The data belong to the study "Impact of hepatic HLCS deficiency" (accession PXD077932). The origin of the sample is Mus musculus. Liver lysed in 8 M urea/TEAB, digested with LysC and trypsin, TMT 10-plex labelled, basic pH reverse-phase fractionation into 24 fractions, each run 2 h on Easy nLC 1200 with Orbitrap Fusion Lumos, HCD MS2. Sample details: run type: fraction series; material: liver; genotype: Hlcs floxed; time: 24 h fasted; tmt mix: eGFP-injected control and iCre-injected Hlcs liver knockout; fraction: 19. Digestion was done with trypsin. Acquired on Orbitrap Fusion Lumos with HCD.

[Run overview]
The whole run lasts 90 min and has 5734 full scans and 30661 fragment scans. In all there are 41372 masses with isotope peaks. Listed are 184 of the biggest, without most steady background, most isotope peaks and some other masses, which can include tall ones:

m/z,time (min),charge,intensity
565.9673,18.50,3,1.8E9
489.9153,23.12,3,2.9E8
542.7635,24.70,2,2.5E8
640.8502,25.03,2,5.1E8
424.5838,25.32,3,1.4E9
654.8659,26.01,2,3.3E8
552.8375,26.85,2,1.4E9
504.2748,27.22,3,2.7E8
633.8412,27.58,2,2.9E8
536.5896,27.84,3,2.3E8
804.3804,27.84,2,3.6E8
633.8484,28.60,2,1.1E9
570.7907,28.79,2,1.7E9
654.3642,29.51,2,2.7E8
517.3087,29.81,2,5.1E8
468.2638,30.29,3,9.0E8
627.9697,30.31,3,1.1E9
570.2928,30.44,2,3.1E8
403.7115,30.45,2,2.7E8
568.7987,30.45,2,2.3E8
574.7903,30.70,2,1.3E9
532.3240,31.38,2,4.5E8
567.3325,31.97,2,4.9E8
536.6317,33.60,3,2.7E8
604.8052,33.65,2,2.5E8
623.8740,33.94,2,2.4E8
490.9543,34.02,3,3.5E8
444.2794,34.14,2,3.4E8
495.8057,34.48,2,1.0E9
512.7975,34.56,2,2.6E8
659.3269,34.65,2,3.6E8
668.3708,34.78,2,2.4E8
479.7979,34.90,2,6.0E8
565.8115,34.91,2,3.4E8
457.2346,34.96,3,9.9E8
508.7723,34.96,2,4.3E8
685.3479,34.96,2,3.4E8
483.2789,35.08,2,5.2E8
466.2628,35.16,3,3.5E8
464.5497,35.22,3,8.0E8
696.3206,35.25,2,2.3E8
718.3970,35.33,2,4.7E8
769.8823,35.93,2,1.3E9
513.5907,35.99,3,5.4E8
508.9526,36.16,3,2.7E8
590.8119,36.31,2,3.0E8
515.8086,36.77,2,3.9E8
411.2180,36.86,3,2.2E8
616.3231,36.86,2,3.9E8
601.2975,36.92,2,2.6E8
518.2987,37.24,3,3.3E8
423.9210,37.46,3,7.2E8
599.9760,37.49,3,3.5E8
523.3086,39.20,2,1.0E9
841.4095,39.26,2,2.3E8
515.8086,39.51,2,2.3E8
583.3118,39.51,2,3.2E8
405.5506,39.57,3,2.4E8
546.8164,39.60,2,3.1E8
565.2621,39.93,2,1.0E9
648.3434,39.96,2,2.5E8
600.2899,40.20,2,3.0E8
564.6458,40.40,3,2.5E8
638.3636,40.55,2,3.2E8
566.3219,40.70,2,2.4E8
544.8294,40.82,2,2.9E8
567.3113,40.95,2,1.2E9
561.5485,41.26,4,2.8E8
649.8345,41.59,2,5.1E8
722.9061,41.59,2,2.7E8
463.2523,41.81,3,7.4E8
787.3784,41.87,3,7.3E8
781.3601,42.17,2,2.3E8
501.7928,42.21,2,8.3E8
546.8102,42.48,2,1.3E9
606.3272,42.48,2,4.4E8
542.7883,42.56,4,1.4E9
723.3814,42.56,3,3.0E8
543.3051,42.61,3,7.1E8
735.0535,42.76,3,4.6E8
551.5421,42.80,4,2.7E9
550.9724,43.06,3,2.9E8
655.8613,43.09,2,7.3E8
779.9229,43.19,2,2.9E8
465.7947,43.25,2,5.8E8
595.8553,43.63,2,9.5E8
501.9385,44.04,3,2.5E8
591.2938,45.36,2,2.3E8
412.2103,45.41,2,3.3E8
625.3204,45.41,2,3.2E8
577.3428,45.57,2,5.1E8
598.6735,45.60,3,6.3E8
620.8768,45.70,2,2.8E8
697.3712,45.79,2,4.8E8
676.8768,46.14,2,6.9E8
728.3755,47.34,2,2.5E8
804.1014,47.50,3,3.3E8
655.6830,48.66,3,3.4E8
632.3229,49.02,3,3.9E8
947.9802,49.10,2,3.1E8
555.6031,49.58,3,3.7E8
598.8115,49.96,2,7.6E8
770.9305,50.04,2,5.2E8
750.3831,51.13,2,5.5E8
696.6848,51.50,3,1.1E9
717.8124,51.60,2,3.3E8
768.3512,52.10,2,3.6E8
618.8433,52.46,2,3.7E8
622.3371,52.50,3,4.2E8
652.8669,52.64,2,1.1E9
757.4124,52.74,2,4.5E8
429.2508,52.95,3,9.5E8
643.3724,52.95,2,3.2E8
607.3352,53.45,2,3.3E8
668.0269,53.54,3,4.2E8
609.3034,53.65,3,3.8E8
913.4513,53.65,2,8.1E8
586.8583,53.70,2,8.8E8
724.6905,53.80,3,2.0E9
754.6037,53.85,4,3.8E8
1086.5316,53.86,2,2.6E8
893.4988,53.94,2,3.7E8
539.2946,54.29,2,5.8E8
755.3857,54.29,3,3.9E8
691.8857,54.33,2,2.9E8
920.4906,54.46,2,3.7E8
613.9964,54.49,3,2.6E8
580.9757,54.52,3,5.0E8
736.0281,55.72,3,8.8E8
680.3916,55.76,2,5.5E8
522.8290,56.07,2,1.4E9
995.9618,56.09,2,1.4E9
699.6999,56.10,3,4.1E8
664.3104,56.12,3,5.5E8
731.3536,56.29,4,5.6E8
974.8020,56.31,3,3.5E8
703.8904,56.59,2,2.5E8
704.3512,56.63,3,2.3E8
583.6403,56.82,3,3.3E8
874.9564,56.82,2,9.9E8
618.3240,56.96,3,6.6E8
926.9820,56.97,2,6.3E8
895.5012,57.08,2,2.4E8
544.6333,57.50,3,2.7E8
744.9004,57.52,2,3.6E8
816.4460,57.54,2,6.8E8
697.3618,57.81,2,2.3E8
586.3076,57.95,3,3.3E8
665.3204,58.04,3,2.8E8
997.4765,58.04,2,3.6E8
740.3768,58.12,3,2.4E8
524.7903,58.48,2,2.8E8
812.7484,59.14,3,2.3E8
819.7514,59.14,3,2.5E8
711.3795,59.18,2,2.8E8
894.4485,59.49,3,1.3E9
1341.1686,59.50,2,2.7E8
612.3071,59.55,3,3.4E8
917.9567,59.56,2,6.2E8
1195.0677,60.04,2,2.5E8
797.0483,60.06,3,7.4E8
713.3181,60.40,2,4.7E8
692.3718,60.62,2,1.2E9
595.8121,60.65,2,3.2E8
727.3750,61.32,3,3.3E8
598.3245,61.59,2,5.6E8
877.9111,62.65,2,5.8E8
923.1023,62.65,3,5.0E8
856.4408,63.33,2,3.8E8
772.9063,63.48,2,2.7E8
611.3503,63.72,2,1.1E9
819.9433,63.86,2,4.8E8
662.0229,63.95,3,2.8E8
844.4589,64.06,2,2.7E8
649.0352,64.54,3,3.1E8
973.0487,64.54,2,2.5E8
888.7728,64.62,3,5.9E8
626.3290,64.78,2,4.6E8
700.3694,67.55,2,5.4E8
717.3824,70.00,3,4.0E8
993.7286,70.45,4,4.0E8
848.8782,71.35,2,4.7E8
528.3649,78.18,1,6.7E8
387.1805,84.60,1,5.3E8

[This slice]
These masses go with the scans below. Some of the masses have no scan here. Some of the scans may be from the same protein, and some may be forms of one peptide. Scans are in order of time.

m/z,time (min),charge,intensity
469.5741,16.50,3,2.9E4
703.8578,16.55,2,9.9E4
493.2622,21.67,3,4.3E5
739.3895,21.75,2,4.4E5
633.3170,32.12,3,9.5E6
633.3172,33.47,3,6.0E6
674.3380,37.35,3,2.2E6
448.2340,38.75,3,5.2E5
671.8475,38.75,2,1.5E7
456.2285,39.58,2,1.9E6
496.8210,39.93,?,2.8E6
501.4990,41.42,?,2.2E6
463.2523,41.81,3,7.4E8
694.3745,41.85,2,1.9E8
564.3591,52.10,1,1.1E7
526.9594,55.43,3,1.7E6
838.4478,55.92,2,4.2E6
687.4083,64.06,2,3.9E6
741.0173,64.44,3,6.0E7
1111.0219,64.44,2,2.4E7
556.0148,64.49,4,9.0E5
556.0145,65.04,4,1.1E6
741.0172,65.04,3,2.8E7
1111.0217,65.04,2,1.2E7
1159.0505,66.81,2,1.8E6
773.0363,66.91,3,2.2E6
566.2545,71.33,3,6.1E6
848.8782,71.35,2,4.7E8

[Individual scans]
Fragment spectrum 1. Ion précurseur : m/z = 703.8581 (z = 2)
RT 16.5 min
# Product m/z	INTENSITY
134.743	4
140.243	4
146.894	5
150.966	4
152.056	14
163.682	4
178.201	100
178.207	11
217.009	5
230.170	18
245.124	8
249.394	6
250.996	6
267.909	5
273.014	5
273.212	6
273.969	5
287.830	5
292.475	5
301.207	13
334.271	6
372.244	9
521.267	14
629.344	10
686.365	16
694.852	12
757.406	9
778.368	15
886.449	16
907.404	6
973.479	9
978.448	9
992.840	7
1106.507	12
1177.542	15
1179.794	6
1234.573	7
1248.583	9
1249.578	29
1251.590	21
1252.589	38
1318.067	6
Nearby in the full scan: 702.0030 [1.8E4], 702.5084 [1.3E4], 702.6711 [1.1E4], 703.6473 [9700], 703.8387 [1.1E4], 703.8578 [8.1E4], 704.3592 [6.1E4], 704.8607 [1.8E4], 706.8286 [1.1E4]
Top candidate: [TMT6plex]-AAGAEGAESTASR
Confidence: firm
Source protein: Isoform 2 of NHS-like protein 3 (Nhsl3, A2A7S8-2)
Interpreted peaks:
y5+	521.27
y8+	778.37
y9+	907.40
y10+	978.45
y12+	1106.51
b1+	301.21
b2+	372.24
b5+	629.34
b6+	686.37
b7+	757.41
b8+	886.45
b9+	973.48
y2-NH3+	245.12
a1+	273.21
precursor-H2O++	694.85
tag ion	230.17

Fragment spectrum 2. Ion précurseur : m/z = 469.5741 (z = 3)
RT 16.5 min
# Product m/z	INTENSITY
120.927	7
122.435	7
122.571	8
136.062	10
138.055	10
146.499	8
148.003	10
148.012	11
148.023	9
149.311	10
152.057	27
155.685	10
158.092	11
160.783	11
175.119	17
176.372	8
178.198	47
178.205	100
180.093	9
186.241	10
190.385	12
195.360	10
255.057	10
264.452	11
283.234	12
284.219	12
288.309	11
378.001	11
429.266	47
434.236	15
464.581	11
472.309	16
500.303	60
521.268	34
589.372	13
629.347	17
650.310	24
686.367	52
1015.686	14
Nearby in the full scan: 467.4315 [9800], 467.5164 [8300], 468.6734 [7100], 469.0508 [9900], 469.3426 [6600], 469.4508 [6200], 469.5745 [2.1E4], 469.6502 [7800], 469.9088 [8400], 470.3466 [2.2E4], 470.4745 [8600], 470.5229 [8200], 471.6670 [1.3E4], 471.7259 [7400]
Same neutral mass as scan 1, at another charge and at about the same time. Shared peaks include scan 1's b5+, b6+ and y5+.
Top candidate: [TMT6plex]-AAGAEGAESTASR
Confidence: firm
Source protein: Isoform 2 of NHS-like protein 3 (Nhsl3, A2A7S8-2)
Interpreted peaks:
y1+	175.12
y4+	434.24
y5+	521.27
y6+	650.31
b3+	429.27
b4+	500.30
b5+	629.35
b6+	686.37
y1-NH3+	158.09
a4+	472.31

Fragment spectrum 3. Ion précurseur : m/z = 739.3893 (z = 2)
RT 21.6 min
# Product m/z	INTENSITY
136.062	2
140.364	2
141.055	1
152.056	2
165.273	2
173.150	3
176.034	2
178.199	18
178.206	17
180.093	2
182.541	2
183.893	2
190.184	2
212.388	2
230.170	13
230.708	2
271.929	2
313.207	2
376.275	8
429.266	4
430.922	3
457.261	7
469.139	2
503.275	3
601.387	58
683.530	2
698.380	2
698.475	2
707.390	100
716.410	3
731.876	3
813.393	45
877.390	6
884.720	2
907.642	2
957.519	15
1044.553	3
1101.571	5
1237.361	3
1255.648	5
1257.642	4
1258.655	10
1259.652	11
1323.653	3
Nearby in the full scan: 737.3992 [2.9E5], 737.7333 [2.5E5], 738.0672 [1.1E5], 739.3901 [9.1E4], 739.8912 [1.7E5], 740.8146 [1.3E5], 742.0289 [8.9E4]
Top candidate: [TMT6plex]-M[Oxidation]GSPGSDPQK[TMT6plex]
Confidence: firm
Source protein: Isoform 2 of NHS-like protein 3 (Nhsl3, A2A7S8-2) (or a close relative)
Interpreted peaks:
y1+	376.28
y3+	601.39
y4+	716.41
y7+	957.52
y8+	1044.55
y9+	1101.57
b7+	877.39
b3-CH4SO+	457.26
b7-CH4SO+	813.39
precursor-CH4SO++	707.39
tag ion	230.17

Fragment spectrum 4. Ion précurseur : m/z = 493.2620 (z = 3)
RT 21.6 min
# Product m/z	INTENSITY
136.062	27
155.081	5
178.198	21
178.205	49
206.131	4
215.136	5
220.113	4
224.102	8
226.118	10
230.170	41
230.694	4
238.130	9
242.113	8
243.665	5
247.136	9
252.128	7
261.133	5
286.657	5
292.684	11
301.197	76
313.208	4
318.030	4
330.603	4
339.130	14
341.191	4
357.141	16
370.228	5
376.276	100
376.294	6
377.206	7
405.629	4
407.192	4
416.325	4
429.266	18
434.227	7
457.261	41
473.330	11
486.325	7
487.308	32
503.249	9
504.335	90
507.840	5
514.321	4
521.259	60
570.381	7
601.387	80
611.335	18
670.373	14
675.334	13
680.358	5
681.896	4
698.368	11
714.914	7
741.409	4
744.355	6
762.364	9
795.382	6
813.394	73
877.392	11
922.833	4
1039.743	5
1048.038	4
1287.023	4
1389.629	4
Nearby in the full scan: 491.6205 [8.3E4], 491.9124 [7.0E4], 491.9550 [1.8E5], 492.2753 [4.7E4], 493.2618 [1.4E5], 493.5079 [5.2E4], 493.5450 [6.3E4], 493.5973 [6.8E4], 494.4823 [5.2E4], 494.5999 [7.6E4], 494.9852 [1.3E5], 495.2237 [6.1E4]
Same neutral mass as scan 3, at another charge and at about the same time. Shared peaks include scan 3's b7+, y1+ and y3+.
Top candidate: [TMT6plex]-M[Oxidation]GSPGSDPQK[TMT6plex]
Confidence: firm
Source protein: Isoform 2 of NHS-like protein 3 (Nhsl3, A2A7S8-2) (or a close relative)
Interpreted peaks:
y1+	376.28
y2+	504.34
y3+	601.39
y3++	301.20
b1+	377.21
b2+	434.23
b3+	521.26
b5+	675.33
b6+	762.36
b7+	877.39
y2-H2O+	486.33
y2-NH3+	487.31
y3-NH3++	292.68
b2-CH4SO+	370.23
b3-CH4SO+	457.26
b3-H2O+	503.25
b5-CH4SO+	611.34
b6-CH4SO+	698.37
b6-H2O+	744.36
b7-CH4SO+	813.39
internal-PG	155.08
internal-GSP-H2O	224.10
internal-PQ	226.12
internal-GSP	242.11
internal-PGSD	357.14
tag ion	230.17

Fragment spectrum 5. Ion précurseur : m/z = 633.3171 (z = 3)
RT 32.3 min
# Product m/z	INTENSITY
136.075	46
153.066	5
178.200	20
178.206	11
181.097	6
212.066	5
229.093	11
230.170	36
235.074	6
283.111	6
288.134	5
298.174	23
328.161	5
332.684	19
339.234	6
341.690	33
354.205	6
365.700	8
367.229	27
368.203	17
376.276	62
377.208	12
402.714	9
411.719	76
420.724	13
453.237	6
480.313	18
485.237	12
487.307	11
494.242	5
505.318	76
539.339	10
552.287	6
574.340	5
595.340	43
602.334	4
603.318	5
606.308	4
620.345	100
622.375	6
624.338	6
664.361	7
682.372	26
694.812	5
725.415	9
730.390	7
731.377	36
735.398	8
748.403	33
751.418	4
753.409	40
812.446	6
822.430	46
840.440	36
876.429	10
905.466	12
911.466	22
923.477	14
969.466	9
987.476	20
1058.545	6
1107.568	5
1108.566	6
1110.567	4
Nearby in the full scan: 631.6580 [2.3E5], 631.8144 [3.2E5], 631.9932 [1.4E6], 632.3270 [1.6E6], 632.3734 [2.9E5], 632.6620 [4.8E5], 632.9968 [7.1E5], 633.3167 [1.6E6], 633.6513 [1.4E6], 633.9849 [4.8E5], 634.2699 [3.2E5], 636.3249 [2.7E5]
Top candidate: [TMT6plex]-HIDSASM[Oxidation]YQN[Deamidated]EK[TMT6plex]
Confidence: firm
Source protein: Estradiol 17 beta-dehydrogenase 5 (Akr1c6, P70694)
Interpreted peaks:
y1+	376.28
y2+	505.32
y3+	620.35
y4+	748.40
y5+	911.47
b1+	367.23
b2+	480.31
b3+	595.34
b3++	298.17
b4+	682.37
b4++	341.69
b5+	753.41
b5++	377.21
b6+	840.44
b6++	420.72
b7+	987.48
b7++	494.24
y2-H2O+	487.31
y3-H2O+	602.33
y3-NH3+	603.32
y4-H2O+	730.39
y4-NH3+	731.38
y4-H2O++	365.70
b4-H2O+	664.36
b4-H2O++	332.68
b5-H2O+	735.40
b5-H2O++	368.20
b6-H2O+	822.43
b6-H2O++	411.72
b7-CH4SO+	923.48
b7-H2O+	969.47
b7-H2O++	485.24
a1+	339.23
a5+	725.42
a6+	812.45
internal-SM[Oxidation]	235.07
imm. Y	136.08
tag ion	230.17

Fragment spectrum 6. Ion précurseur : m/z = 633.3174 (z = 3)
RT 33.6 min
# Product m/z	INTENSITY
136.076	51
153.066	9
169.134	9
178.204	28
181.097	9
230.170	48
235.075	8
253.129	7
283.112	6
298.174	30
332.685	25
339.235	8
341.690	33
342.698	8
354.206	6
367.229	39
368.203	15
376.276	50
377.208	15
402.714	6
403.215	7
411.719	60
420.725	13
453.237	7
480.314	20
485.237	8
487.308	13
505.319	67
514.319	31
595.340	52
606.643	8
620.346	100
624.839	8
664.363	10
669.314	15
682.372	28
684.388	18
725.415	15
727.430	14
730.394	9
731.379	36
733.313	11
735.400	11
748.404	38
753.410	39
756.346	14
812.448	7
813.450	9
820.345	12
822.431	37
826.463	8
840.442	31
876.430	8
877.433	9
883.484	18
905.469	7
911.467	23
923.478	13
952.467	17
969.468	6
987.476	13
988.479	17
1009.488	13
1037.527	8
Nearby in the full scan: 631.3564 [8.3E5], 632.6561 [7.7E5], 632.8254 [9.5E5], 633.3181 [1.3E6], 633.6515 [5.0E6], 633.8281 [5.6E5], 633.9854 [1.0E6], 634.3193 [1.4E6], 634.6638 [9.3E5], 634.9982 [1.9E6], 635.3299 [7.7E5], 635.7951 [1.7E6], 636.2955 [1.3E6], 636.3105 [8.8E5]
Same precursor as scan 5. Shared peaks include scan 5's b6+, b6++, b7+, y1+, y2+, y3+, y4+ and y5+.
Top candidate: [TMT6plex]-HIDSASM[Oxidation]YQN[Deamidated]EK[TMT6plex]
Confidence: firm
Source protein: Estradiol 17 beta-dehydrogenase 5 (Akr1c6, P70694)
Interpreted peaks:
y1+	376.28
y2+	505.32
y3+	620.35
y4+	748.40
y5+	911.47
b1+	367.23
b2+	480.31
b3+	595.34
b3++	298.17
b4+	682.37
b4++	341.69
b5+	753.41
b5++	377.21
b6+	840.44
b6++	420.73
b7+	987.48
y2-H2O+	487.31
y4-H2O+	730.39
y4-NH3+	731.38
b4-H2O+	664.36
b4-H2O++	332.69
b5-H2O+	735.40
b5-H2O++	368.20
b6-H2O+	822.43
b6-H2O++	411.72
b7-CH4SO+	923.48
b7-H2O+	969.47
b7-H2O++	485.24
a1+	339.24
a5+	725.42
a6+	812.45
internal-SM[Oxidation]	235.08
imm. Y	136.08
tag ion	230.17
b7+ 13C	988.48

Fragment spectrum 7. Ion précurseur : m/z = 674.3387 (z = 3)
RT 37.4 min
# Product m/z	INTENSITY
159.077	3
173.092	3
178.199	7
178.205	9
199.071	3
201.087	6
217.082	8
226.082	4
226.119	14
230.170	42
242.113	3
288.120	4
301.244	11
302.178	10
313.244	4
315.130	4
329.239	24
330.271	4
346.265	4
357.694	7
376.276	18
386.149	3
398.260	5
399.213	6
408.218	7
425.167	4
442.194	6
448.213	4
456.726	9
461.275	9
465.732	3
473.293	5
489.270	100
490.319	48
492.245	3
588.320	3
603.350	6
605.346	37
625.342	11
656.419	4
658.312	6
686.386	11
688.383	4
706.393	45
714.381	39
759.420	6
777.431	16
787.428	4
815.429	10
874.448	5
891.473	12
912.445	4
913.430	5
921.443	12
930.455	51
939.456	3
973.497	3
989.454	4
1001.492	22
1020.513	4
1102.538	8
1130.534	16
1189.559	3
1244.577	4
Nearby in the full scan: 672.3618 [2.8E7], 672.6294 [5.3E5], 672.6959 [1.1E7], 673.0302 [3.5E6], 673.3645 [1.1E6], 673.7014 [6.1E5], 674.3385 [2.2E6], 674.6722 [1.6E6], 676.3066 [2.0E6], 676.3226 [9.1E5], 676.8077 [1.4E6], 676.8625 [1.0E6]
Top candidate: [TMT6plex]-VC[Carbamidomethyl]PQTDAENATDNK[TMT6plex]
Confidence: firm
Source protein: Kinesin-like protein KIF21A (Kif21a, Q9QXL2)
Interpreted peaks:
y1+	376.28
y2+	490.32
y3+	605.35
y4+	706.39
y5+	777.43
y6+	891.47
y7+	1020.51
b1+	329.24
b2+	489.27
b4+	714.38
b5+	815.43
b6+	930.46
b7+	1001.49
b8+	1130.53
b9+	1244.58
y2-NH3+	473.29
y3-NH3+	588.32
y4-H2O+	688.38
y5-H2O+	759.42
y6-NH3+	874.45
y9-NH3+	1189.56
b6-H2O+	912.45
b6-NH3+	913.43
a1+	301.24
a2+	461.28
a4+	686.39
a5+	787.43
a7+	973.50
a8+	1102.54
internal-AT	173.09
internal-TD-H2O	199.07
internal-AE	201.09
internal-TD	217.08
internal-PQ	226.12
internal-TDA	288.12
internal-AEN	315.13
internal-C[Carbamidomethyl]PQ	386.15
internal-PQTD	442.19
tag ion	230.17

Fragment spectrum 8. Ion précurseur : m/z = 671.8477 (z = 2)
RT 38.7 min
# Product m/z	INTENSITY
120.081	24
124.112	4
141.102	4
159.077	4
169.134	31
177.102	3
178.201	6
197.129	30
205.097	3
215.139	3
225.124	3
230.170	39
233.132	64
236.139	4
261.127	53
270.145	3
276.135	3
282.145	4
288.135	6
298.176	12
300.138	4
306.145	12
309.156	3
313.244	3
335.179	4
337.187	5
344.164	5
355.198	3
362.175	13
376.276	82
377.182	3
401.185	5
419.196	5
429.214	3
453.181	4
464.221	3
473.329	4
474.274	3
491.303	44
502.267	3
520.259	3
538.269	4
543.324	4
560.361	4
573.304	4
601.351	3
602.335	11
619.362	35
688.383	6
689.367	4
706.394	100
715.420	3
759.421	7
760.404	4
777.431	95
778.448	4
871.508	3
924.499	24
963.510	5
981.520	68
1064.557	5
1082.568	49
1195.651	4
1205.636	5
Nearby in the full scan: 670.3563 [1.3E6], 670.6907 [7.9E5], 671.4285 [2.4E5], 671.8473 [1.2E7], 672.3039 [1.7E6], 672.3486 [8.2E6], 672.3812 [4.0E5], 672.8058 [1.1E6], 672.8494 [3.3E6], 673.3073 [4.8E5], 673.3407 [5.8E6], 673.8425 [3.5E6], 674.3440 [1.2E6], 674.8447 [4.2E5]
Top candidate: M[Oxidation]LTGFASQDK[TMT6plex]
Confidence: firm
Source protein: Bile salt export pump (Abcb11, Q9QY30)
Interpreted peaks:
y1+	376.28
y2+	491.30
y3+	619.36
y4+	706.39
y5+	777.43
y6+	924.50
y7+	981.52
y8+	1082.57
y9+	1195.65
b2+	261.13
b3+	362.18
b4+	419.20
y2-NH3+	474.27
y3-H2O+	601.35
y3-NH3+	602.34
y4-H2O+	688.38
y4-NH3+	689.37
y5-H2O+	759.42
y5-NH3+	760.40
y7-H2O+	963.51
y8-H2O+	1064.56
b2-CH4SO+	197.13
b3-CH4SO+	298.18
b3-H2O+	344.16
b4-CH4SO+	355.20
b4-H2O+	401.19
b5-CH4SO+	502.27
b6-CH4SO+	573.30
a2+	233.13
internal-TG	159.08
internal-GF-CO	177.10
internal-GF	205.10
internal-LT	215.14
internal-GFA	276.14
internal-TGF-H2O	288.14
internal-TGF	306.15
internal-TGFA	377.18
imm. F	120.08
tag ion	230.17

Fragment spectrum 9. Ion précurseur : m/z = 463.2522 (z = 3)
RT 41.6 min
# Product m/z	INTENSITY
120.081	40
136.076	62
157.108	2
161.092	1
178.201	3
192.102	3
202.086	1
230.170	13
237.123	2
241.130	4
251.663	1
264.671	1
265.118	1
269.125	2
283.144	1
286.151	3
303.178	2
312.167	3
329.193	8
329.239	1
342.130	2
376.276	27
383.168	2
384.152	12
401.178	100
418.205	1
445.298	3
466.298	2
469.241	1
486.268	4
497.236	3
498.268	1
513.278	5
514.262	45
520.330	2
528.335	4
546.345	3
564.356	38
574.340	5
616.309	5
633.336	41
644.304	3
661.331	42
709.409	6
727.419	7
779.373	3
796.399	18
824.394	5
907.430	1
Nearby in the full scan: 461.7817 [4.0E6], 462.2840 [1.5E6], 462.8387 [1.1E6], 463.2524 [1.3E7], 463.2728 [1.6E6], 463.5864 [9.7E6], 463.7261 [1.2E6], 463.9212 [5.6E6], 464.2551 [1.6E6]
Top candidate: REDIFYTSK[TMT6plex]
Confidence: firm
Source protein: Estradiol 17 beta-dehydrogenase 5 (Akr1c6, P70694) (or a close relative)
Interpreted peaks:
y1+	376.28
y3+	564.36
y4+	727.42
b2+	286.15
b3+	401.18
b4+	514.26
b5+	661.33
b6+	824.39
y2-H2O+	445.30
y3-H2O+	546.35
y4-H2O+	709.41
b2-NH3+	269.13
b3-H2O+	383.17
b3-NH3+	384.15
b4-NH3+	497.24
b5-NH3+	644.30
b7-H2O+	907.43
a4+	486.27
a5+	633.34
a6+	796.40
internal-YT-CO	237.12
internal-YT	265.12
imm. F	120.08
imm. Y	136.08
tag ion	230.17

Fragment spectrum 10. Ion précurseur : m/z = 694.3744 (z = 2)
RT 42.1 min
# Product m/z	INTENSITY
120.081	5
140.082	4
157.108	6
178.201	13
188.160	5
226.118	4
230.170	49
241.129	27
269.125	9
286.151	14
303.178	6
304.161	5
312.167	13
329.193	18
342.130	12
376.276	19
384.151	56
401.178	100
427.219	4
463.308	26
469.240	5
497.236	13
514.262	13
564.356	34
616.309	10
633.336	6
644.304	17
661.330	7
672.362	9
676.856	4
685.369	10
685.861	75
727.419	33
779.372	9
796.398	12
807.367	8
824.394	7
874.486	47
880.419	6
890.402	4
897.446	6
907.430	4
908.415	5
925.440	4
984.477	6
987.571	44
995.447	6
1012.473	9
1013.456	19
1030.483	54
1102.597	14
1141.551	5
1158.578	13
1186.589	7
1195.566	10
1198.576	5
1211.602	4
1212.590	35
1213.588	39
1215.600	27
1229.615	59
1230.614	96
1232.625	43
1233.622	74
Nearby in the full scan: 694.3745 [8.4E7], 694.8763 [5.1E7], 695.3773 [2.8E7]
Same neutral mass as scan 9, at another charge. The peaks in common include scan 9's b2+, b3+, b4+, b5+, b6+, y1+, y3+ and y4+.
Top candidate: REDIFYTSK[TMT6plex]
Confidence: firm
Source protein: Estradiol 17 beta-dehydrogenase 5 (Akr1c6, P70694) (or a close relative)
Interpreted peaks:
y1+	376.28
y2+	463.31
y3+	564.36
y4+	727.42
y5+	874.49
y6+	987.57
y7+	1102.60
b2+	286.15
b3+	401.18
b4+	514.26
b5+	661.33
b6+	824.39
b7+	925.44
b8+	1012.47
b2-NH3+	269.13
b3-NH3+	384.15
b4-NH3+	497.24
b5-NH3+	644.30
b6-NH3+	807.37
b7-H2O+	907.43
b7-NH3+	908.42
b8-NH3+	995.45
a5+	633.34
a6+	796.40
a7+	897.45
a8+	984.48
precursor-H2O++	685.37
precursor-NH3++	685.86
imm. F	120.08
tag ion	230.17

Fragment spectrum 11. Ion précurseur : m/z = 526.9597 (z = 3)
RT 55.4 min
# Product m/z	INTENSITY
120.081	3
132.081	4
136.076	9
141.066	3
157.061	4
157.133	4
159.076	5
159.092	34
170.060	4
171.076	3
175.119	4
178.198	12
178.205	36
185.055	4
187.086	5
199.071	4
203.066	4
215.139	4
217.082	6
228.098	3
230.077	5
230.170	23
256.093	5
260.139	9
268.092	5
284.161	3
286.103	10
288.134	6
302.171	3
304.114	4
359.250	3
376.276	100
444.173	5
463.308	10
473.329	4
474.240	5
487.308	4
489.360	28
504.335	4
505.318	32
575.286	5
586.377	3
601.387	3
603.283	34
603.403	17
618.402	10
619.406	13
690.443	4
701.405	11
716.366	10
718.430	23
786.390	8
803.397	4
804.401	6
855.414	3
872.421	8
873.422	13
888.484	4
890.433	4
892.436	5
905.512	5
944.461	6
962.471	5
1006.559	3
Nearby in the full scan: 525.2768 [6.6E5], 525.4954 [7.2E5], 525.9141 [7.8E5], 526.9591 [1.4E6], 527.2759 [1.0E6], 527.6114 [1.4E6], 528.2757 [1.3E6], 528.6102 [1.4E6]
Top candidate: [TMT6plex]-DEELSSALEK[TMT6plex]
Confidence: firm
Source protein: Tumor susceptibility gene 101 protein (Tsg101, Q61187)
Interpreted peaks:
y1+	376.28
y2+	505.32
y3+	618.40
b2+	474.24
b3+	603.28
b4+	716.37
b5+	803.40
b6+	890.43
y1-NH3+	359.25
y2-H2O+	487.31
b6-H2O+	872.42
a3+	575.29
tag ion	230.17

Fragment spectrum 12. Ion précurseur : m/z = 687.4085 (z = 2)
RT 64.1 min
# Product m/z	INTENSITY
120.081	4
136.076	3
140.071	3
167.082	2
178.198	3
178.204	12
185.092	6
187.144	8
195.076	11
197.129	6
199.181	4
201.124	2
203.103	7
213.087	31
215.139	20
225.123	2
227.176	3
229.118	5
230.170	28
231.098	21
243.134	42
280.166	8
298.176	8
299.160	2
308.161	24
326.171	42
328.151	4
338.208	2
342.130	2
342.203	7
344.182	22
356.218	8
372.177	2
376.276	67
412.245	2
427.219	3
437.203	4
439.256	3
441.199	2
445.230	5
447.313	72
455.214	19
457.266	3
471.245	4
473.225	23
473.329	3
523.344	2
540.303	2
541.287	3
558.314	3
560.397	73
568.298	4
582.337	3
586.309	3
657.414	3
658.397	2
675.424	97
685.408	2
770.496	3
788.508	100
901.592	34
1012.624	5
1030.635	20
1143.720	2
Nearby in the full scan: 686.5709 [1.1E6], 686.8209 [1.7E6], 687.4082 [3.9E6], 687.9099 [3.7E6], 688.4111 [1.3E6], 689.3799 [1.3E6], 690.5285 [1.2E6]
Top candidate: ETIEIIDLAK[TMT6plex]
Confidence: firm
Source protein: Kinesin-like protein KIF21A (Kif21a, Q9QXL2)
Interpreted peaks:
y1+	376.28
y2+	447.31
y3+	560.40
y4+	675.42
y5+	788.51
y6+	901.59
y7+	1030.64
y8+	1143.72
b2+	231.10
b3+	344.18
b4+	473.23
b5+	586.31
y4-H2O+	657.41
y4-NH3+	658.40
y5-H2O+	770.50
y7-H2O+	1012.62
b2-H2O+	213.09
b3-H2O+	326.17
b4-H2O+	455.21
b5-H2O+	568.30
a2+	203.10
a4+	445.23
a5+	558.31
internal-TI-CO	187.14
internal-TI-H2O	197.13
internal-II-CO	199.18
internal-ID-CO	201.12
internal-TI	215.14
internal-IE-H2O	225.12
internal-II	227.18
internal-ID	229.12
internal-IE	243.13
internal-IEI-H2O	338.21
internal-IID	342.20
internal-IEI	356.22
internal-TIEI	457.27
internal-EIID	471.25
tag ion	230.17

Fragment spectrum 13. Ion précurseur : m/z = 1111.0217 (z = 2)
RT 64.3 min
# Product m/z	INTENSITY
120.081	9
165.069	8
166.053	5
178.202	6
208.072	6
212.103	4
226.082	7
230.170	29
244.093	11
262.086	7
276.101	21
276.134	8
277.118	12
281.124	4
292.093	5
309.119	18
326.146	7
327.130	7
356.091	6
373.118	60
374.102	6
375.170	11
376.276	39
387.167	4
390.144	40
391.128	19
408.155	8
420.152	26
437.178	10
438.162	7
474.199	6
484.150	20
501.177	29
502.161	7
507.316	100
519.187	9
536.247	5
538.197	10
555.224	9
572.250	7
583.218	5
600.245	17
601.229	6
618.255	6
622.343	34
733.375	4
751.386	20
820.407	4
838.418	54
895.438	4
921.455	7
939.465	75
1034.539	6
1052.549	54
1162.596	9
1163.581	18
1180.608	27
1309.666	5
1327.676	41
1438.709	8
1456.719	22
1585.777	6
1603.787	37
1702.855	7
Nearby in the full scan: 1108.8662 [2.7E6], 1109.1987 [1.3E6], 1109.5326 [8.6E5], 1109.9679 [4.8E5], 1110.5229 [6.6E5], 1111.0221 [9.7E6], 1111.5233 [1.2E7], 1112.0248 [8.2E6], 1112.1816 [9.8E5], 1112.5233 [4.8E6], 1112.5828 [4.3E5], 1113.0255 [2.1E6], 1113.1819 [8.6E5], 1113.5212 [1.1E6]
Top candidate: ENM[Oxidation]QVFEFQLTSEDMK[TMT6plex]
Confidence: firm
Source protein: Estradiol 17 beta-dehydrogenase 5 (Akr1c6, P70694)
Interpreted peaks:
y1+	376.28
y2+	507.32
y3+	622.34
y4+	751.39
y5+	838.42
y6+	939.47
y7+	1052.55
y8+	1180.61
y9+	1327.68
y10+	1456.72
y11+	1603.79
y12+	1702.86
b2+	244.09
b3+	391.13
b4+	519.19
b5+	618.26
y4-H2O+	733.38
y5-H2O+	820.41
y6-H2O+	921.46
y7-H2O+	1034.54
y8-H2O+	1162.60
y8-NH3+	1163.58
y9-H2O+	1309.67
y10-H2O+	1438.71
y11-H2O+	1585.78
b2-H2O+	226.08
b3-CH4SO+	327.13
b3-H2O+	373.12
b3-NH3+	374.10
b4-H2O+	501.18
b4-NH3+	502.16
b5-H2O+	600.25
b5-NH3+	601.23
internal-NM[Oxidation]	262.09
internal-M[Oxidation]Q	276.10
internal-FQ	276.13
internal-FE	277.12
internal-M[Oxidation]QV	375.17
internal-NM[Oxidation]Q	390.14
imm. F	120.08
tag ion	230.17

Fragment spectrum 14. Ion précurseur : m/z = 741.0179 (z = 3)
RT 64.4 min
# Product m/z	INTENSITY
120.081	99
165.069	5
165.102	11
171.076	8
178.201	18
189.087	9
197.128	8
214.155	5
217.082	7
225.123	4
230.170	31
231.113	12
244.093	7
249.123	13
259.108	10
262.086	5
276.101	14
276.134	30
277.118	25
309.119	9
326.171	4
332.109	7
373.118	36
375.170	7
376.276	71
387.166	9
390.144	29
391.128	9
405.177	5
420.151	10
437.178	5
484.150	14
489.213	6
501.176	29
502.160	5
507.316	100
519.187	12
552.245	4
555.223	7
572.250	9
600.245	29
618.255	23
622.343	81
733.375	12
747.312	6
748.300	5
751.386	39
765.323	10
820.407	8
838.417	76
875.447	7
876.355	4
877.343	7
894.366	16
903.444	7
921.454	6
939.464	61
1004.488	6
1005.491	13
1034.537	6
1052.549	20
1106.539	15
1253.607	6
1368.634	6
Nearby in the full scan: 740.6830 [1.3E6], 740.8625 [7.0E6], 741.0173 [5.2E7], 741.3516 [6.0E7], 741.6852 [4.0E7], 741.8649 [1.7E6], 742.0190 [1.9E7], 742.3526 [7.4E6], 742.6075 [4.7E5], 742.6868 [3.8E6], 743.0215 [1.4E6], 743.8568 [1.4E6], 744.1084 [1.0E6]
Same neutral mass as scan 13, in a different charge state and at about the same time. Recurring here: that scan's b5+, y1+, y2+, y3+, y4+, y5+, y6+ and y7+.
Top candidate: ENM[Oxidation]QVFEFQLTSEDMK[TMT6plex]
Confidence: firm
Source protein: Estradiol 17 beta-dehydrogenase 5 (Akr1c6, P70694)
Interpreted peaks:
y1+	376.28
y2+	507.32
y3+	622.34
y4+	751.39
y5+	838.42
y6+	939.46
y7+	1052.55
b2+	244.09
b3+	391.13
b4+	519.19
b5+	618.26
b6+	765.32
b7+	894.37
y4-H2O+	733.38
y5-H2O+	820.41
y6-H2O+	921.45
y7-H2O+	1034.54
b3-H2O+	373.12
b4-H2O+	501.18
b4-NH3+	502.16
b5-H2O+	600.25
b6-H2O+	747.31
b6-NH3+	748.30
b7-H2O+	876.36
b7-NH3+	877.34
internal-TS-H2O	171.08
internal-TS	189.09
internal-SE	217.08
internal-FE-CO	249.12
internal-FE-H2O	259.11
internal-NM[Oxidation]	262.09
internal-M[Oxidation]Q	276.10
internal-FQ	276.13
internal-FE	277.12
internal-SED	332.11
internal-M[Oxidation]QV	375.17
internal-EFQ-H2O	387.17
internal-NM[Oxidation]Q	390.14
internal-EFQ	405.18
internal-NM[Oxidation]QV	489.21
internal-FEFQ	552.25
imm. F	120.08
tag ion	230.17

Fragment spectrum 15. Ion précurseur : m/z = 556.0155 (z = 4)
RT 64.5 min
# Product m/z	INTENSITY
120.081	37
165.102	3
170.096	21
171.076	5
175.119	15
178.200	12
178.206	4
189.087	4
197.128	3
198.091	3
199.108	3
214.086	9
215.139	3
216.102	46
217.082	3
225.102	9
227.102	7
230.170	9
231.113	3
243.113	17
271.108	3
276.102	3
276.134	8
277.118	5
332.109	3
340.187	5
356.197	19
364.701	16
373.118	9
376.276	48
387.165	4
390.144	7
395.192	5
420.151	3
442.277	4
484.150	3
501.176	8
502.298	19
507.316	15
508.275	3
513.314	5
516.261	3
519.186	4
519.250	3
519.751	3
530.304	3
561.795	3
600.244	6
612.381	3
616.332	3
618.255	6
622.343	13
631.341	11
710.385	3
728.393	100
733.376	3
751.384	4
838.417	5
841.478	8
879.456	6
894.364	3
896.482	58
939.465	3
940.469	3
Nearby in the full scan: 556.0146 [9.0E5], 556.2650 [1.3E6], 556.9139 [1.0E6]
The same neutral mass as scan 14, in a different charge state and at about the same time. Recurring here: that scan's b5+, b7+, y1+, y2+, y3+, y4+, y5+ and y6+.
Top candidate: ENM[Oxidation]QVFEFQLTSEDMK[TMT6plex]
Confidence: firm
Source protein: Estradiol 17 beta-dehydrogenase 5 (Akr1c6, P70694)
Interpreted peaks:
y1+	376.28
y2+	507.32
y3+	622.34
y4+	751.38
y5+	838.42
y6+	939.47
b4+	519.19
b5+	618.26
b7+	894.36
y4-H2O+	733.38
b3-H2O+	373.12
b4-H2O+	501.18
b5-H2O+	600.24
internal-SED	332.11
internal-NM[Oxidation]Q	390.14
imm. F	120.08
tag ion	230.17
y6+ 13C	940.47

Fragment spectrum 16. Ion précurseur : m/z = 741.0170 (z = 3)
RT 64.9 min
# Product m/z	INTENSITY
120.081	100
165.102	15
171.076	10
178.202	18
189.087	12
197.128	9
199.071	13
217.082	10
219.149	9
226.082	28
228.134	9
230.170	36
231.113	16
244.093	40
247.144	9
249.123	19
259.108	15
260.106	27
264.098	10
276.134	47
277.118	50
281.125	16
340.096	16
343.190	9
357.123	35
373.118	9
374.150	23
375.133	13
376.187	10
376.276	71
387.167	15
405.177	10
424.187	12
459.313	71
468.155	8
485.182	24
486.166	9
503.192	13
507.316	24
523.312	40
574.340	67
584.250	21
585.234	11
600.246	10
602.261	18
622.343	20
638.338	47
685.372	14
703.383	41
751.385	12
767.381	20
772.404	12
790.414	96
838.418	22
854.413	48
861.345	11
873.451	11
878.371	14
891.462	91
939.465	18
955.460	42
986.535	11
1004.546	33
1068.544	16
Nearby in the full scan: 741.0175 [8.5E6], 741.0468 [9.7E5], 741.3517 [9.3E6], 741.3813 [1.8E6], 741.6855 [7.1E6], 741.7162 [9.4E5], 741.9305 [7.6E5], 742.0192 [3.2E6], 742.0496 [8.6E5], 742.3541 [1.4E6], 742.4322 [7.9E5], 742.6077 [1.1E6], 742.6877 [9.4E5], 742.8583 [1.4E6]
Top candidate: ENMQVFEFQLTSEDM[Oxidation]K[TMT6plex]
Confidence: firm
Source protein: Estradiol 17 beta-dehydrogenase 5 (Akr1c6, P70694)
Interpreted peaks:
y1+	376.28
y2+	523.31
y3+	638.34
y4+	767.38
y5+	854.41
y6+	955.46
y7+	1068.54
b2+	244.09
b3+	375.13
b4+	503.19
b5+	602.26
b7+	878.37
y2-CH4SO+	459.31
y3-CH4SO+	574.34
y4-CH4SO+	703.38
y5-CH4SO+	790.41
y6-CH4SO+	891.46
y7-CH4SO+	1004.55
b2-H2O+	226.08
b3-H2O+	357.12
b4-H2O+	485.18
b4-NH3+	486.17
b5-H2O+	584.25
b5-NH3+	585.23
b7-NH3+	861.35
internal-NMQ	374.15
internal-VFE	376.19
internal-EFQ-H2O	387.17
internal-EFQ	405.18
internal-FEF	424.19
imm. F	120.08
tag ion	230.17

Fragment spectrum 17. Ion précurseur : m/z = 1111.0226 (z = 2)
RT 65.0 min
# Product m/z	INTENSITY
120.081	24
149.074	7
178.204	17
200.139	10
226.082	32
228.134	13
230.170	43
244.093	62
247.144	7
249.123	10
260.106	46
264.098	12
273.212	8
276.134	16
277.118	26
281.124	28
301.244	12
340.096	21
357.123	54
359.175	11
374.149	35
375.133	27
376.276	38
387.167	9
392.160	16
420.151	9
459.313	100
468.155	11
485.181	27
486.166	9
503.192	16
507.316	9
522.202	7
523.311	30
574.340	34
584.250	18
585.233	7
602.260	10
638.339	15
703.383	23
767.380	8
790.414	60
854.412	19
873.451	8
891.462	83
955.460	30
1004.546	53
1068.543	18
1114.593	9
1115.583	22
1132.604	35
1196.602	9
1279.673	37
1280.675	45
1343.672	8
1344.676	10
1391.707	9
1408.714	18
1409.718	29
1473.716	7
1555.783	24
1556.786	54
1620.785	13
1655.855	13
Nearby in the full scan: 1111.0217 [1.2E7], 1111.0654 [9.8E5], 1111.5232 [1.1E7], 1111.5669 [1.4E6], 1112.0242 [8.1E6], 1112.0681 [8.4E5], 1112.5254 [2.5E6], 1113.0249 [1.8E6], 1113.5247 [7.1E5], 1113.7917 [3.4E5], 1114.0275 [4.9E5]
The same neutral mass as scan 16, in a different charge state and at about the same time. Shared peaks include scan 16's b5+, y1+, y2+, y3+, y4+, y5+, y6+ and y7+.
Top candidate: ENMQVFEFQLTSEDM[Oxidation]K[TMT6plex]
Confidence: firm
Source protein: Estradiol 17 beta-dehydrogenase 5 (Akr1c6, P70694)
Interpreted peaks:
y1+	376.28
y2+	523.31
y3+	638.34
y4+	767.38
y5+	854.41
y6+	955.46
y7+	1068.54
y8+	1196.60
y9+	1343.67
b2+	244.09
b3+	375.13
b4+	503.19
b5+	602.26
y2-CH4SO+	459.31
y3-CH4SO+	574.34
y4-CH4SO+	703.38
y5-CH4SO+	790.41
y6-CH4SO+	891.46
y7-CH4SO+	1004.55
y8-CH4SO+	1132.60
y9-CH4SO+	1279.67
y10-CH4SO+	1408.71
y11-CH4SO+	1555.78
b2-H2O+	226.08
b3-H2O+	357.12
b4-H2O+	485.18
b4-NH3+	486.17
b5-H2O+	584.25
b5-NH3+	585.23
internal-MQV	359.18
internal-NMQ	374.15
imm. F	120.08
tag ion	230.17
y9-CH4SO+ 13C	1280.68
y9+ 13C	1344.68
y10-CH4SO+ 13C	1409.72

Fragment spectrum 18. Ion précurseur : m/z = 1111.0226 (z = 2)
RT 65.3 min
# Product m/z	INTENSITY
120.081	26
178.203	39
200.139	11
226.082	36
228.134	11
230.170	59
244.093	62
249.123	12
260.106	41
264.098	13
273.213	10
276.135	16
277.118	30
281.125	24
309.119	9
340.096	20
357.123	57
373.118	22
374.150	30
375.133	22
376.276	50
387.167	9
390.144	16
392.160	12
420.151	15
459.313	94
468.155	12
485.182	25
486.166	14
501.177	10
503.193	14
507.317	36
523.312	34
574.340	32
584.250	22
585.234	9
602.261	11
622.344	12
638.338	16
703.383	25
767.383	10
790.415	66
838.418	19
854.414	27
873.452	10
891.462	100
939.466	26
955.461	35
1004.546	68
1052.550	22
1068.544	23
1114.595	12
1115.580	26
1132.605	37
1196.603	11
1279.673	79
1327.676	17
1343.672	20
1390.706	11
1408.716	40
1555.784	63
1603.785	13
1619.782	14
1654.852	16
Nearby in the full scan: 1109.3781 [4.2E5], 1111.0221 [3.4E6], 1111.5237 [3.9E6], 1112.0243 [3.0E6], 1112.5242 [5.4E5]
Same precursor as scan 17 and at about the same time. The peaks in common include that scan's y2+, y3+, y4+, y5+, y6+, y7+, y8+ and y9+.
Top candidate: ENMQVFEFQLTSEDM[Oxidation]K[TMT6plex]
Confidence: firm
Source protein: Estradiol 17 beta-dehydrogenase 5 (Akr1c6, P70694)
Interpreted peaks:
y1+	376.28
y2+	523.31
y3+	638.34
y4+	767.38
y5+	854.41
y6+	955.46
y7+	1068.54
y8+	1196.60
y9+	1343.67
y11+	1619.78
b2+	244.09
b3+	375.13
b4+	503.19
b5+	602.26
y2-CH4SO+	459.31
y3-CH4SO+	574.34
y4-CH4SO+	703.38
y5-CH4SO+	790.42
y6-CH4SO+	891.46
y7-CH4SO+	1004.55
y8-CH4SO+	1132.61
y9-CH4SO+	1279.67
y10-CH4SO+	1408.72
y11-CH4SO+	1555.78
y12-CH4SO+	1654.85
b2-H2O+	226.08
b3-H2O+	357.12
b4-H2O+	485.18
b4-NH3+	486.17
b5-H2O+	584.25
b5-NH3+	585.23
internal-NMQ	374.15
imm. F	120.08
tag ion	230.17

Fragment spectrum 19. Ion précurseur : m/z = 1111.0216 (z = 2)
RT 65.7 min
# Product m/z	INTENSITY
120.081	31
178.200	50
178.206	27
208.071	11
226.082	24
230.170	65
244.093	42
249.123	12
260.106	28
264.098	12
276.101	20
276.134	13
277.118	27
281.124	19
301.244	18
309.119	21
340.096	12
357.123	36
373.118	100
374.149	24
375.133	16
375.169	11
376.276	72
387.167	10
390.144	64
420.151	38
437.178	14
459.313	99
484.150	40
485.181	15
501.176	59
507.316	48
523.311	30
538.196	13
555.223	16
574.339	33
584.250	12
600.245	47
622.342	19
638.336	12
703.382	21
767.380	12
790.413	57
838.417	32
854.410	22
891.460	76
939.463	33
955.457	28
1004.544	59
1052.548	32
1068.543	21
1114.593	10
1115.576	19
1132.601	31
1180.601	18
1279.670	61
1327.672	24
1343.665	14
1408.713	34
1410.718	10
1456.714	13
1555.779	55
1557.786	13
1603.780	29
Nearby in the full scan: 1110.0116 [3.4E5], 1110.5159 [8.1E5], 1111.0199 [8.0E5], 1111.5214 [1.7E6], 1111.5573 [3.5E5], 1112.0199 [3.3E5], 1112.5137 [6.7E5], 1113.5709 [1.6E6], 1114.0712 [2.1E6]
The same precursor as scan 13. The peaks in common include that scan's y3+, y5+, y6+, y7+, y8+, y9+, y10+ and y11+.
Top candidate: ENM[Oxidation]QVFEFQLTSEDMK[TMT6plex]
Confidence: good
Source protein: Estradiol 17 beta-dehydrogenase 5 (Akr1c6, P70694)
Interpreted peaks:
y1+	376.28
y2+	507.32
y3+	622.34
y5+	838.42
y6+	939.46
y7+	1052.55
y8+	1180.60
y9+	1327.67
y10+	1456.71
y11+	1603.78
b2+	244.09
b2-H2O+	226.08
b3-H2O+	373.12
b4-H2O+	501.18
b5-H2O+	600.25
internal-M[Oxidation]QV	375.17
internal-NM[Oxidation]Q	390.14
imm. F	120.08
tag ion	230.17

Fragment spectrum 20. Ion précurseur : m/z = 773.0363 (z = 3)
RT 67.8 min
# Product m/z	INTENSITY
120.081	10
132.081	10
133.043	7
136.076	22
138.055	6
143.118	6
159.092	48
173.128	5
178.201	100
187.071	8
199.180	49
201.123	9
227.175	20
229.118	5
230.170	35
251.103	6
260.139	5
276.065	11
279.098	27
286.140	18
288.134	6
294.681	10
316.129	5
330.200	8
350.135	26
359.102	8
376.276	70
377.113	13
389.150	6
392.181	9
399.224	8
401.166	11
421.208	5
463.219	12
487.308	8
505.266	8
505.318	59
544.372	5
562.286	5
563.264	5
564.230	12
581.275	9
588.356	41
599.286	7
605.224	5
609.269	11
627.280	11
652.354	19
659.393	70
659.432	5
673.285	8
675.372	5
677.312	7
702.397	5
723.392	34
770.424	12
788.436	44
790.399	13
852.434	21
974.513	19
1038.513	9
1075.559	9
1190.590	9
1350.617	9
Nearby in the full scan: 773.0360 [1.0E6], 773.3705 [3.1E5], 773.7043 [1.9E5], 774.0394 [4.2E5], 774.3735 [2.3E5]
Top candidate: LIYDAVDIC[Carbamidomethyl]DTWEAM[Oxidation]EK[TMT6plex]
Confidence: firm
Source protein: Estradiol 17 beta-dehydrogenase 5 (Akr1c6, P70694)
Interpreted peaks:
y1+	376.28
y2+	505.32
y3+	652.35
y4+	723.39
y5+	852.43
y6+	1038.51
b2+	227.18
b4+	505.27
b6+	675.37
b7+	790.40
y2-H2O+	487.31
y3-CH4SO+	588.36
y4-CH4SO+	659.39
y5-CH4SO+	788.44
y6-CH4SO+	974.51
y7-CH4SO+	1075.56
y8-CH4SO+	1190.59
y9-CH4SO+	1350.62
a2+	199.18
internal-DAV	286.14
internal-YDA	350.14
internal-C[Carbamidomethyl]DT-H2O	359.10
internal-C[Carbamidomethyl]DT	377.11
internal-DIC[Carbamidomethyl]	389.15
internal-IYD	392.18
internal-AVDI	399.22
internal-DAVD	401.17
internal-IYDA	463.22
imm. C(cam)	133.04
imm. Y	136.08
imm. W	159.09
tag ion	230.17

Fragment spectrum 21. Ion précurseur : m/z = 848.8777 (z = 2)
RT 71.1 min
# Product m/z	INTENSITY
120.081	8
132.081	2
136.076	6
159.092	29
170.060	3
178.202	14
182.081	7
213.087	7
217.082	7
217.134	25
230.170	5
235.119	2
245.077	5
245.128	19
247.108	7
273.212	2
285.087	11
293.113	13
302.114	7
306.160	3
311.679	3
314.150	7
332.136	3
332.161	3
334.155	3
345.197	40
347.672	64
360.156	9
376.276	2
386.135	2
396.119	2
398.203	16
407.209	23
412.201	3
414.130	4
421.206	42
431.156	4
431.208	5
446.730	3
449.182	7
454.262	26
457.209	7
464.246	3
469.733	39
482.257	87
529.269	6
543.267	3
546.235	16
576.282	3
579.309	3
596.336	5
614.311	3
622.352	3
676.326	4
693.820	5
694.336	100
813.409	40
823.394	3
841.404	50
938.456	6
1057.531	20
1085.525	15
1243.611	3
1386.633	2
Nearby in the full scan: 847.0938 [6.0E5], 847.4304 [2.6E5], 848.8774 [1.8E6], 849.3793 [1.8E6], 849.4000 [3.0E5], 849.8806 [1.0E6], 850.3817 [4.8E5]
Top candidate: [TMT6plex]-DHPDFPFWDEY
Confidence: firm
Source protein: Estradiol 17 beta-dehydrogenase 5 (Akr1c6, P70694)
Interpreted peaks:
y1+	182.08
b1+	345.20
b2+	482.26
b3+	579.31
b4+	694.34
b5+	841.40
b5++	421.21
b6+	938.46
b6++	469.73
b7+	1085.53
b7++	543.27
b9+	1386.63
b9++	693.82
y2-H2O+	293.11
b2-H2O+	464.25
b4-H2O+	676.33
b5-H2O+	823.39
b5-H2O++	412.20
a2+	454.26
a5+	813.41
a7+	1057.53
internal-PD	213.09
internal-DE-CO	217.08
internal-FP-CO	217.13
internal-HP	235.12
internal-DE	245.08
internal-FP	245.13
internal-WD	302.11
internal-FW-CO	306.16
internal-FW	334.16
internal-PDF	360.16
internal-WDE	431.16
internal-PFW	431.21
internal-FWD	449.18
internal-PDFP	457.21
internal-PFWD	546.24
imm. F	120.08
imm. Y	136.08
imm. W	159.09
tag ion	230.17

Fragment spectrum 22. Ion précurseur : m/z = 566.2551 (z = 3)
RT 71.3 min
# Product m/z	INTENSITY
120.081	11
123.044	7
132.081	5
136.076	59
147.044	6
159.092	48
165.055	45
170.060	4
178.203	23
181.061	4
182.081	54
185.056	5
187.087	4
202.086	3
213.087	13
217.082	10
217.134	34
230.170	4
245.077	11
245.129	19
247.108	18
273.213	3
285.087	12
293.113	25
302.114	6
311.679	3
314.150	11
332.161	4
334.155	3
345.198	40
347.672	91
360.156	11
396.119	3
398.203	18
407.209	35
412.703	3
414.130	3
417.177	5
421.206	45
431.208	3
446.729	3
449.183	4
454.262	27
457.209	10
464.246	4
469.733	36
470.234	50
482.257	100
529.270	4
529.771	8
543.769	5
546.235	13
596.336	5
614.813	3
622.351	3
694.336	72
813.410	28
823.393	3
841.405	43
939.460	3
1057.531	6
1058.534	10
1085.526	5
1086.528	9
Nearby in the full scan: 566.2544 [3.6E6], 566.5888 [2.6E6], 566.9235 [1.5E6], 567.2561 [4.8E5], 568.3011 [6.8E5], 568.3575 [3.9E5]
The same neutral mass as scan 21, at another charge and at about the same time. Shared peaks include scan 21's b1+, b2+, b4+, b5+, b5++, b6++, b7+ and y1+.
Top candidate: [TMT6plex]-DHPDFPFWDEY
Confidence: firm
Source protein: Estradiol 17 beta-dehydrogenase 5 (Akr1c6, P70694)
Interpreted peaks:
y1+	182.08
b1+	345.20
b2+	482.26
b4+	694.34
b4++	347.67
b5+	841.41
b5++	421.21
b6++	469.73
b7+	1085.53
y2-H2O+	293.11
b2-H2O+	464.25
b5-H2O+	823.39
a2+	454.26
a5+	813.41
a7+	1057.53
internal-PD	213.09
internal-DE-CO	217.08
internal-FP-CO	217.13
internal-DE	245.08
internal-FP	245.13
internal-WD	302.11
internal-FW	334.16
internal-PDF	360.16
internal-PFW	431.21
internal-FWD	449.18
internal-PDFP	457.21
internal-PFWD	546.24
imm. F	120.08
imm. Y	136.08
imm. W	159.09
tag ion	230.17

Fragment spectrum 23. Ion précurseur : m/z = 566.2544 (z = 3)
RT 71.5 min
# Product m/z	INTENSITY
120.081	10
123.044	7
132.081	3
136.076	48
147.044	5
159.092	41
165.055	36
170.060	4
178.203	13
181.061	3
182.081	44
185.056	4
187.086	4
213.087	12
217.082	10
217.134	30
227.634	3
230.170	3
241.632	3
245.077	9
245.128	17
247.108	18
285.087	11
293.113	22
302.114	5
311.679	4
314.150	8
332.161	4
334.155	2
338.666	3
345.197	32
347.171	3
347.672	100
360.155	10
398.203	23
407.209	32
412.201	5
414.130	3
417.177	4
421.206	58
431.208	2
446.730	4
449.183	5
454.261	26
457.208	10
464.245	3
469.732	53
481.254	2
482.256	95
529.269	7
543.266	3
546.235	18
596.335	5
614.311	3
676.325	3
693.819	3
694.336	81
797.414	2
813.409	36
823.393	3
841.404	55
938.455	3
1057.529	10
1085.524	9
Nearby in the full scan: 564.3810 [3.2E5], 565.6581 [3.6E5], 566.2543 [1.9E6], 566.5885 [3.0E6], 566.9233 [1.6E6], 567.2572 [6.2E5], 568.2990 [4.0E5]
Same neutral mass as scan 21, at another charge and at about the same time. Recurring here: scan 21's b5+, b5++, b6+, b6++, b7+, b7++, b9++ and y1+.
Top candidate: [TMT6plex]-DHPDFPFWDEY
Confidence: firm
Source protein: Estradiol 17 beta-dehydrogenase 5 (Akr1c6, P70694)
Interpreted peaks:
y1+	182.08
b1+	345.20
b2+	482.26
b2++	241.63
b4+	694.34
b4++	347.67
b5+	841.40
b5++	421.21
b6+	938.46
b6++	469.73
b7+	1085.52
b7++	543.27
b9++	693.82
y2-H2O+	293.11
b2-H2O+	464.25
b4-H2O+	676.33
b4-H2O++	338.67
b5-H2O+	823.39
b5-H2O++	412.20
a2+	454.26
a5+	813.41
a7+	1057.53
internal-PD	213.09
internal-DE-CO	217.08
internal-FP-CO	217.13
internal-DE	245.08
internal-FP	245.13
internal-WD	302.11
internal-FW	334.16
internal-PDF	360.16
internal-PFW	431.21
internal-FWD	449.18
internal-PDFP	457.21
internal-PFWD	546.24
imm. F	120.08
imm. Y	136.08
imm. W	159.09
tag ion	230.17

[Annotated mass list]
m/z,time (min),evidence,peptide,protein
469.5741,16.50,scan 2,[TMT6plex]-AAGAEGAESTASR,Nhsl3
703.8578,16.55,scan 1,[TMT6plex]-AAGAEGAESTASR,Nhsl3
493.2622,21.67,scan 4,[TMT6plex]-M[Oxidation]GSPGSDPQK[TMT6plex],Nhsl3 (or a close relative)
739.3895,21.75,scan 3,[TMT6plex]-M[Oxidation]GSPGSDPQK[TMT6plex],Nhsl3 (or a close relative)
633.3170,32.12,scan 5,[TMT6plex]-HIDSASM[Oxidation]YQN[Deamidated]EK[TMT6plex],Akr1c6
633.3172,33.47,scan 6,[TMT6plex]-HIDSASM[Oxidation]YQN[Deamidated]EK[TMT6plex],Akr1c6
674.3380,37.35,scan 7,[TMT6plex]-VC[Carbamidomethyl]PQTDAENATDNK[TMT6plex],Kif21a
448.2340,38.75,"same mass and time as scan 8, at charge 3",M[Oxidation]LTGFASQDK[TMT6plex],Abcb11
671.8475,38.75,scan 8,M[Oxidation]LTGFASQDK[TMT6plex],Abcb11
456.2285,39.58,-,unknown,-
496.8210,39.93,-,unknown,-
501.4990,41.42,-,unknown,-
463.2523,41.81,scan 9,REDIFYTSK[TMT6plex],Akr1c6 (or a close relative)
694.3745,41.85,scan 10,REDIFYTSK[TMT6plex],Akr1c6 (or a close relative)
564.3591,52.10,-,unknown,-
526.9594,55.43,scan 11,[TMT6plex]-DEELSSALEK[TMT6plex],Tsg101
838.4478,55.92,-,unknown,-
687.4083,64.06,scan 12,ETIEIIDLAK[TMT6plex],Kif21a
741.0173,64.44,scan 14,ENM[Oxidation]QVFEFQLTSEDMK[TMT6plex],Akr1c6
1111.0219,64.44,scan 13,ENM[Oxidation]QVFEFQLTSEDMK[TMT6plex],Akr1c6
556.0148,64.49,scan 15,ENM[Oxidation]QVFEFQLTSEDMK[TMT6plex],Akr1c6
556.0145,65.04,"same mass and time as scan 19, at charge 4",ENM[Oxidation]QVFEFQLTSEDMK[TMT6plex],Akr1c6
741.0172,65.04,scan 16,ENMQVFEFQLTSEDM[Oxidation]K[TMT6plex],Akr1c6
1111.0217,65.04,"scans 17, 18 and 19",ENMQVFEFQLTSEDM[Oxidation]K[TMT6plex],Akr1c6
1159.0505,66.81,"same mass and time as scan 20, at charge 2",LIYDAVDIC[Carbamidomethyl]DTWEAM[Oxidation]EK[TMT6plex],Akr1c6
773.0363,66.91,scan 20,LIYDAVDIC[Carbamidomethyl]DTWEAM[Oxidation]EK[TMT6plex],Akr1c6
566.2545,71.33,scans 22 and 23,[TMT6plex]-DHPDFPFWDEY,Akr1c6
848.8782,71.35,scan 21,[TMT6plex]-DHPDFPFWDEY,Akr1c6

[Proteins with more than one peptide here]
- Scans 1, 2, 3 and 4: 2 peptides of Isoform 2 of NHS-like protein 3 (Nhsl3, A2A7S8-2). These scans cover residues 47-59 and 1058-1067 of its 1070 residues. 1 of the peptides could also come from a close relative.
- Scans 5, 6, 9, 10, 13, 14, 15, 16, 17, 18, 19, 20, 21, 22 and 23: 5 peptides of Estradiol 17 beta-dehydrogenase 5 (Akr1c6, P70694). These scans cover residues 48-59, 76-84, 137-153, 279-294 and 313-323 of its 323 residues. 1 of the peptides could also come from a close relative.
- Scans 7 and 12: 2 peptides of Kinesin-like protein KIF21A (Kif21a, Q9QXL2). These scans cover residues 239-252 and 533-542 of its 1672 residues.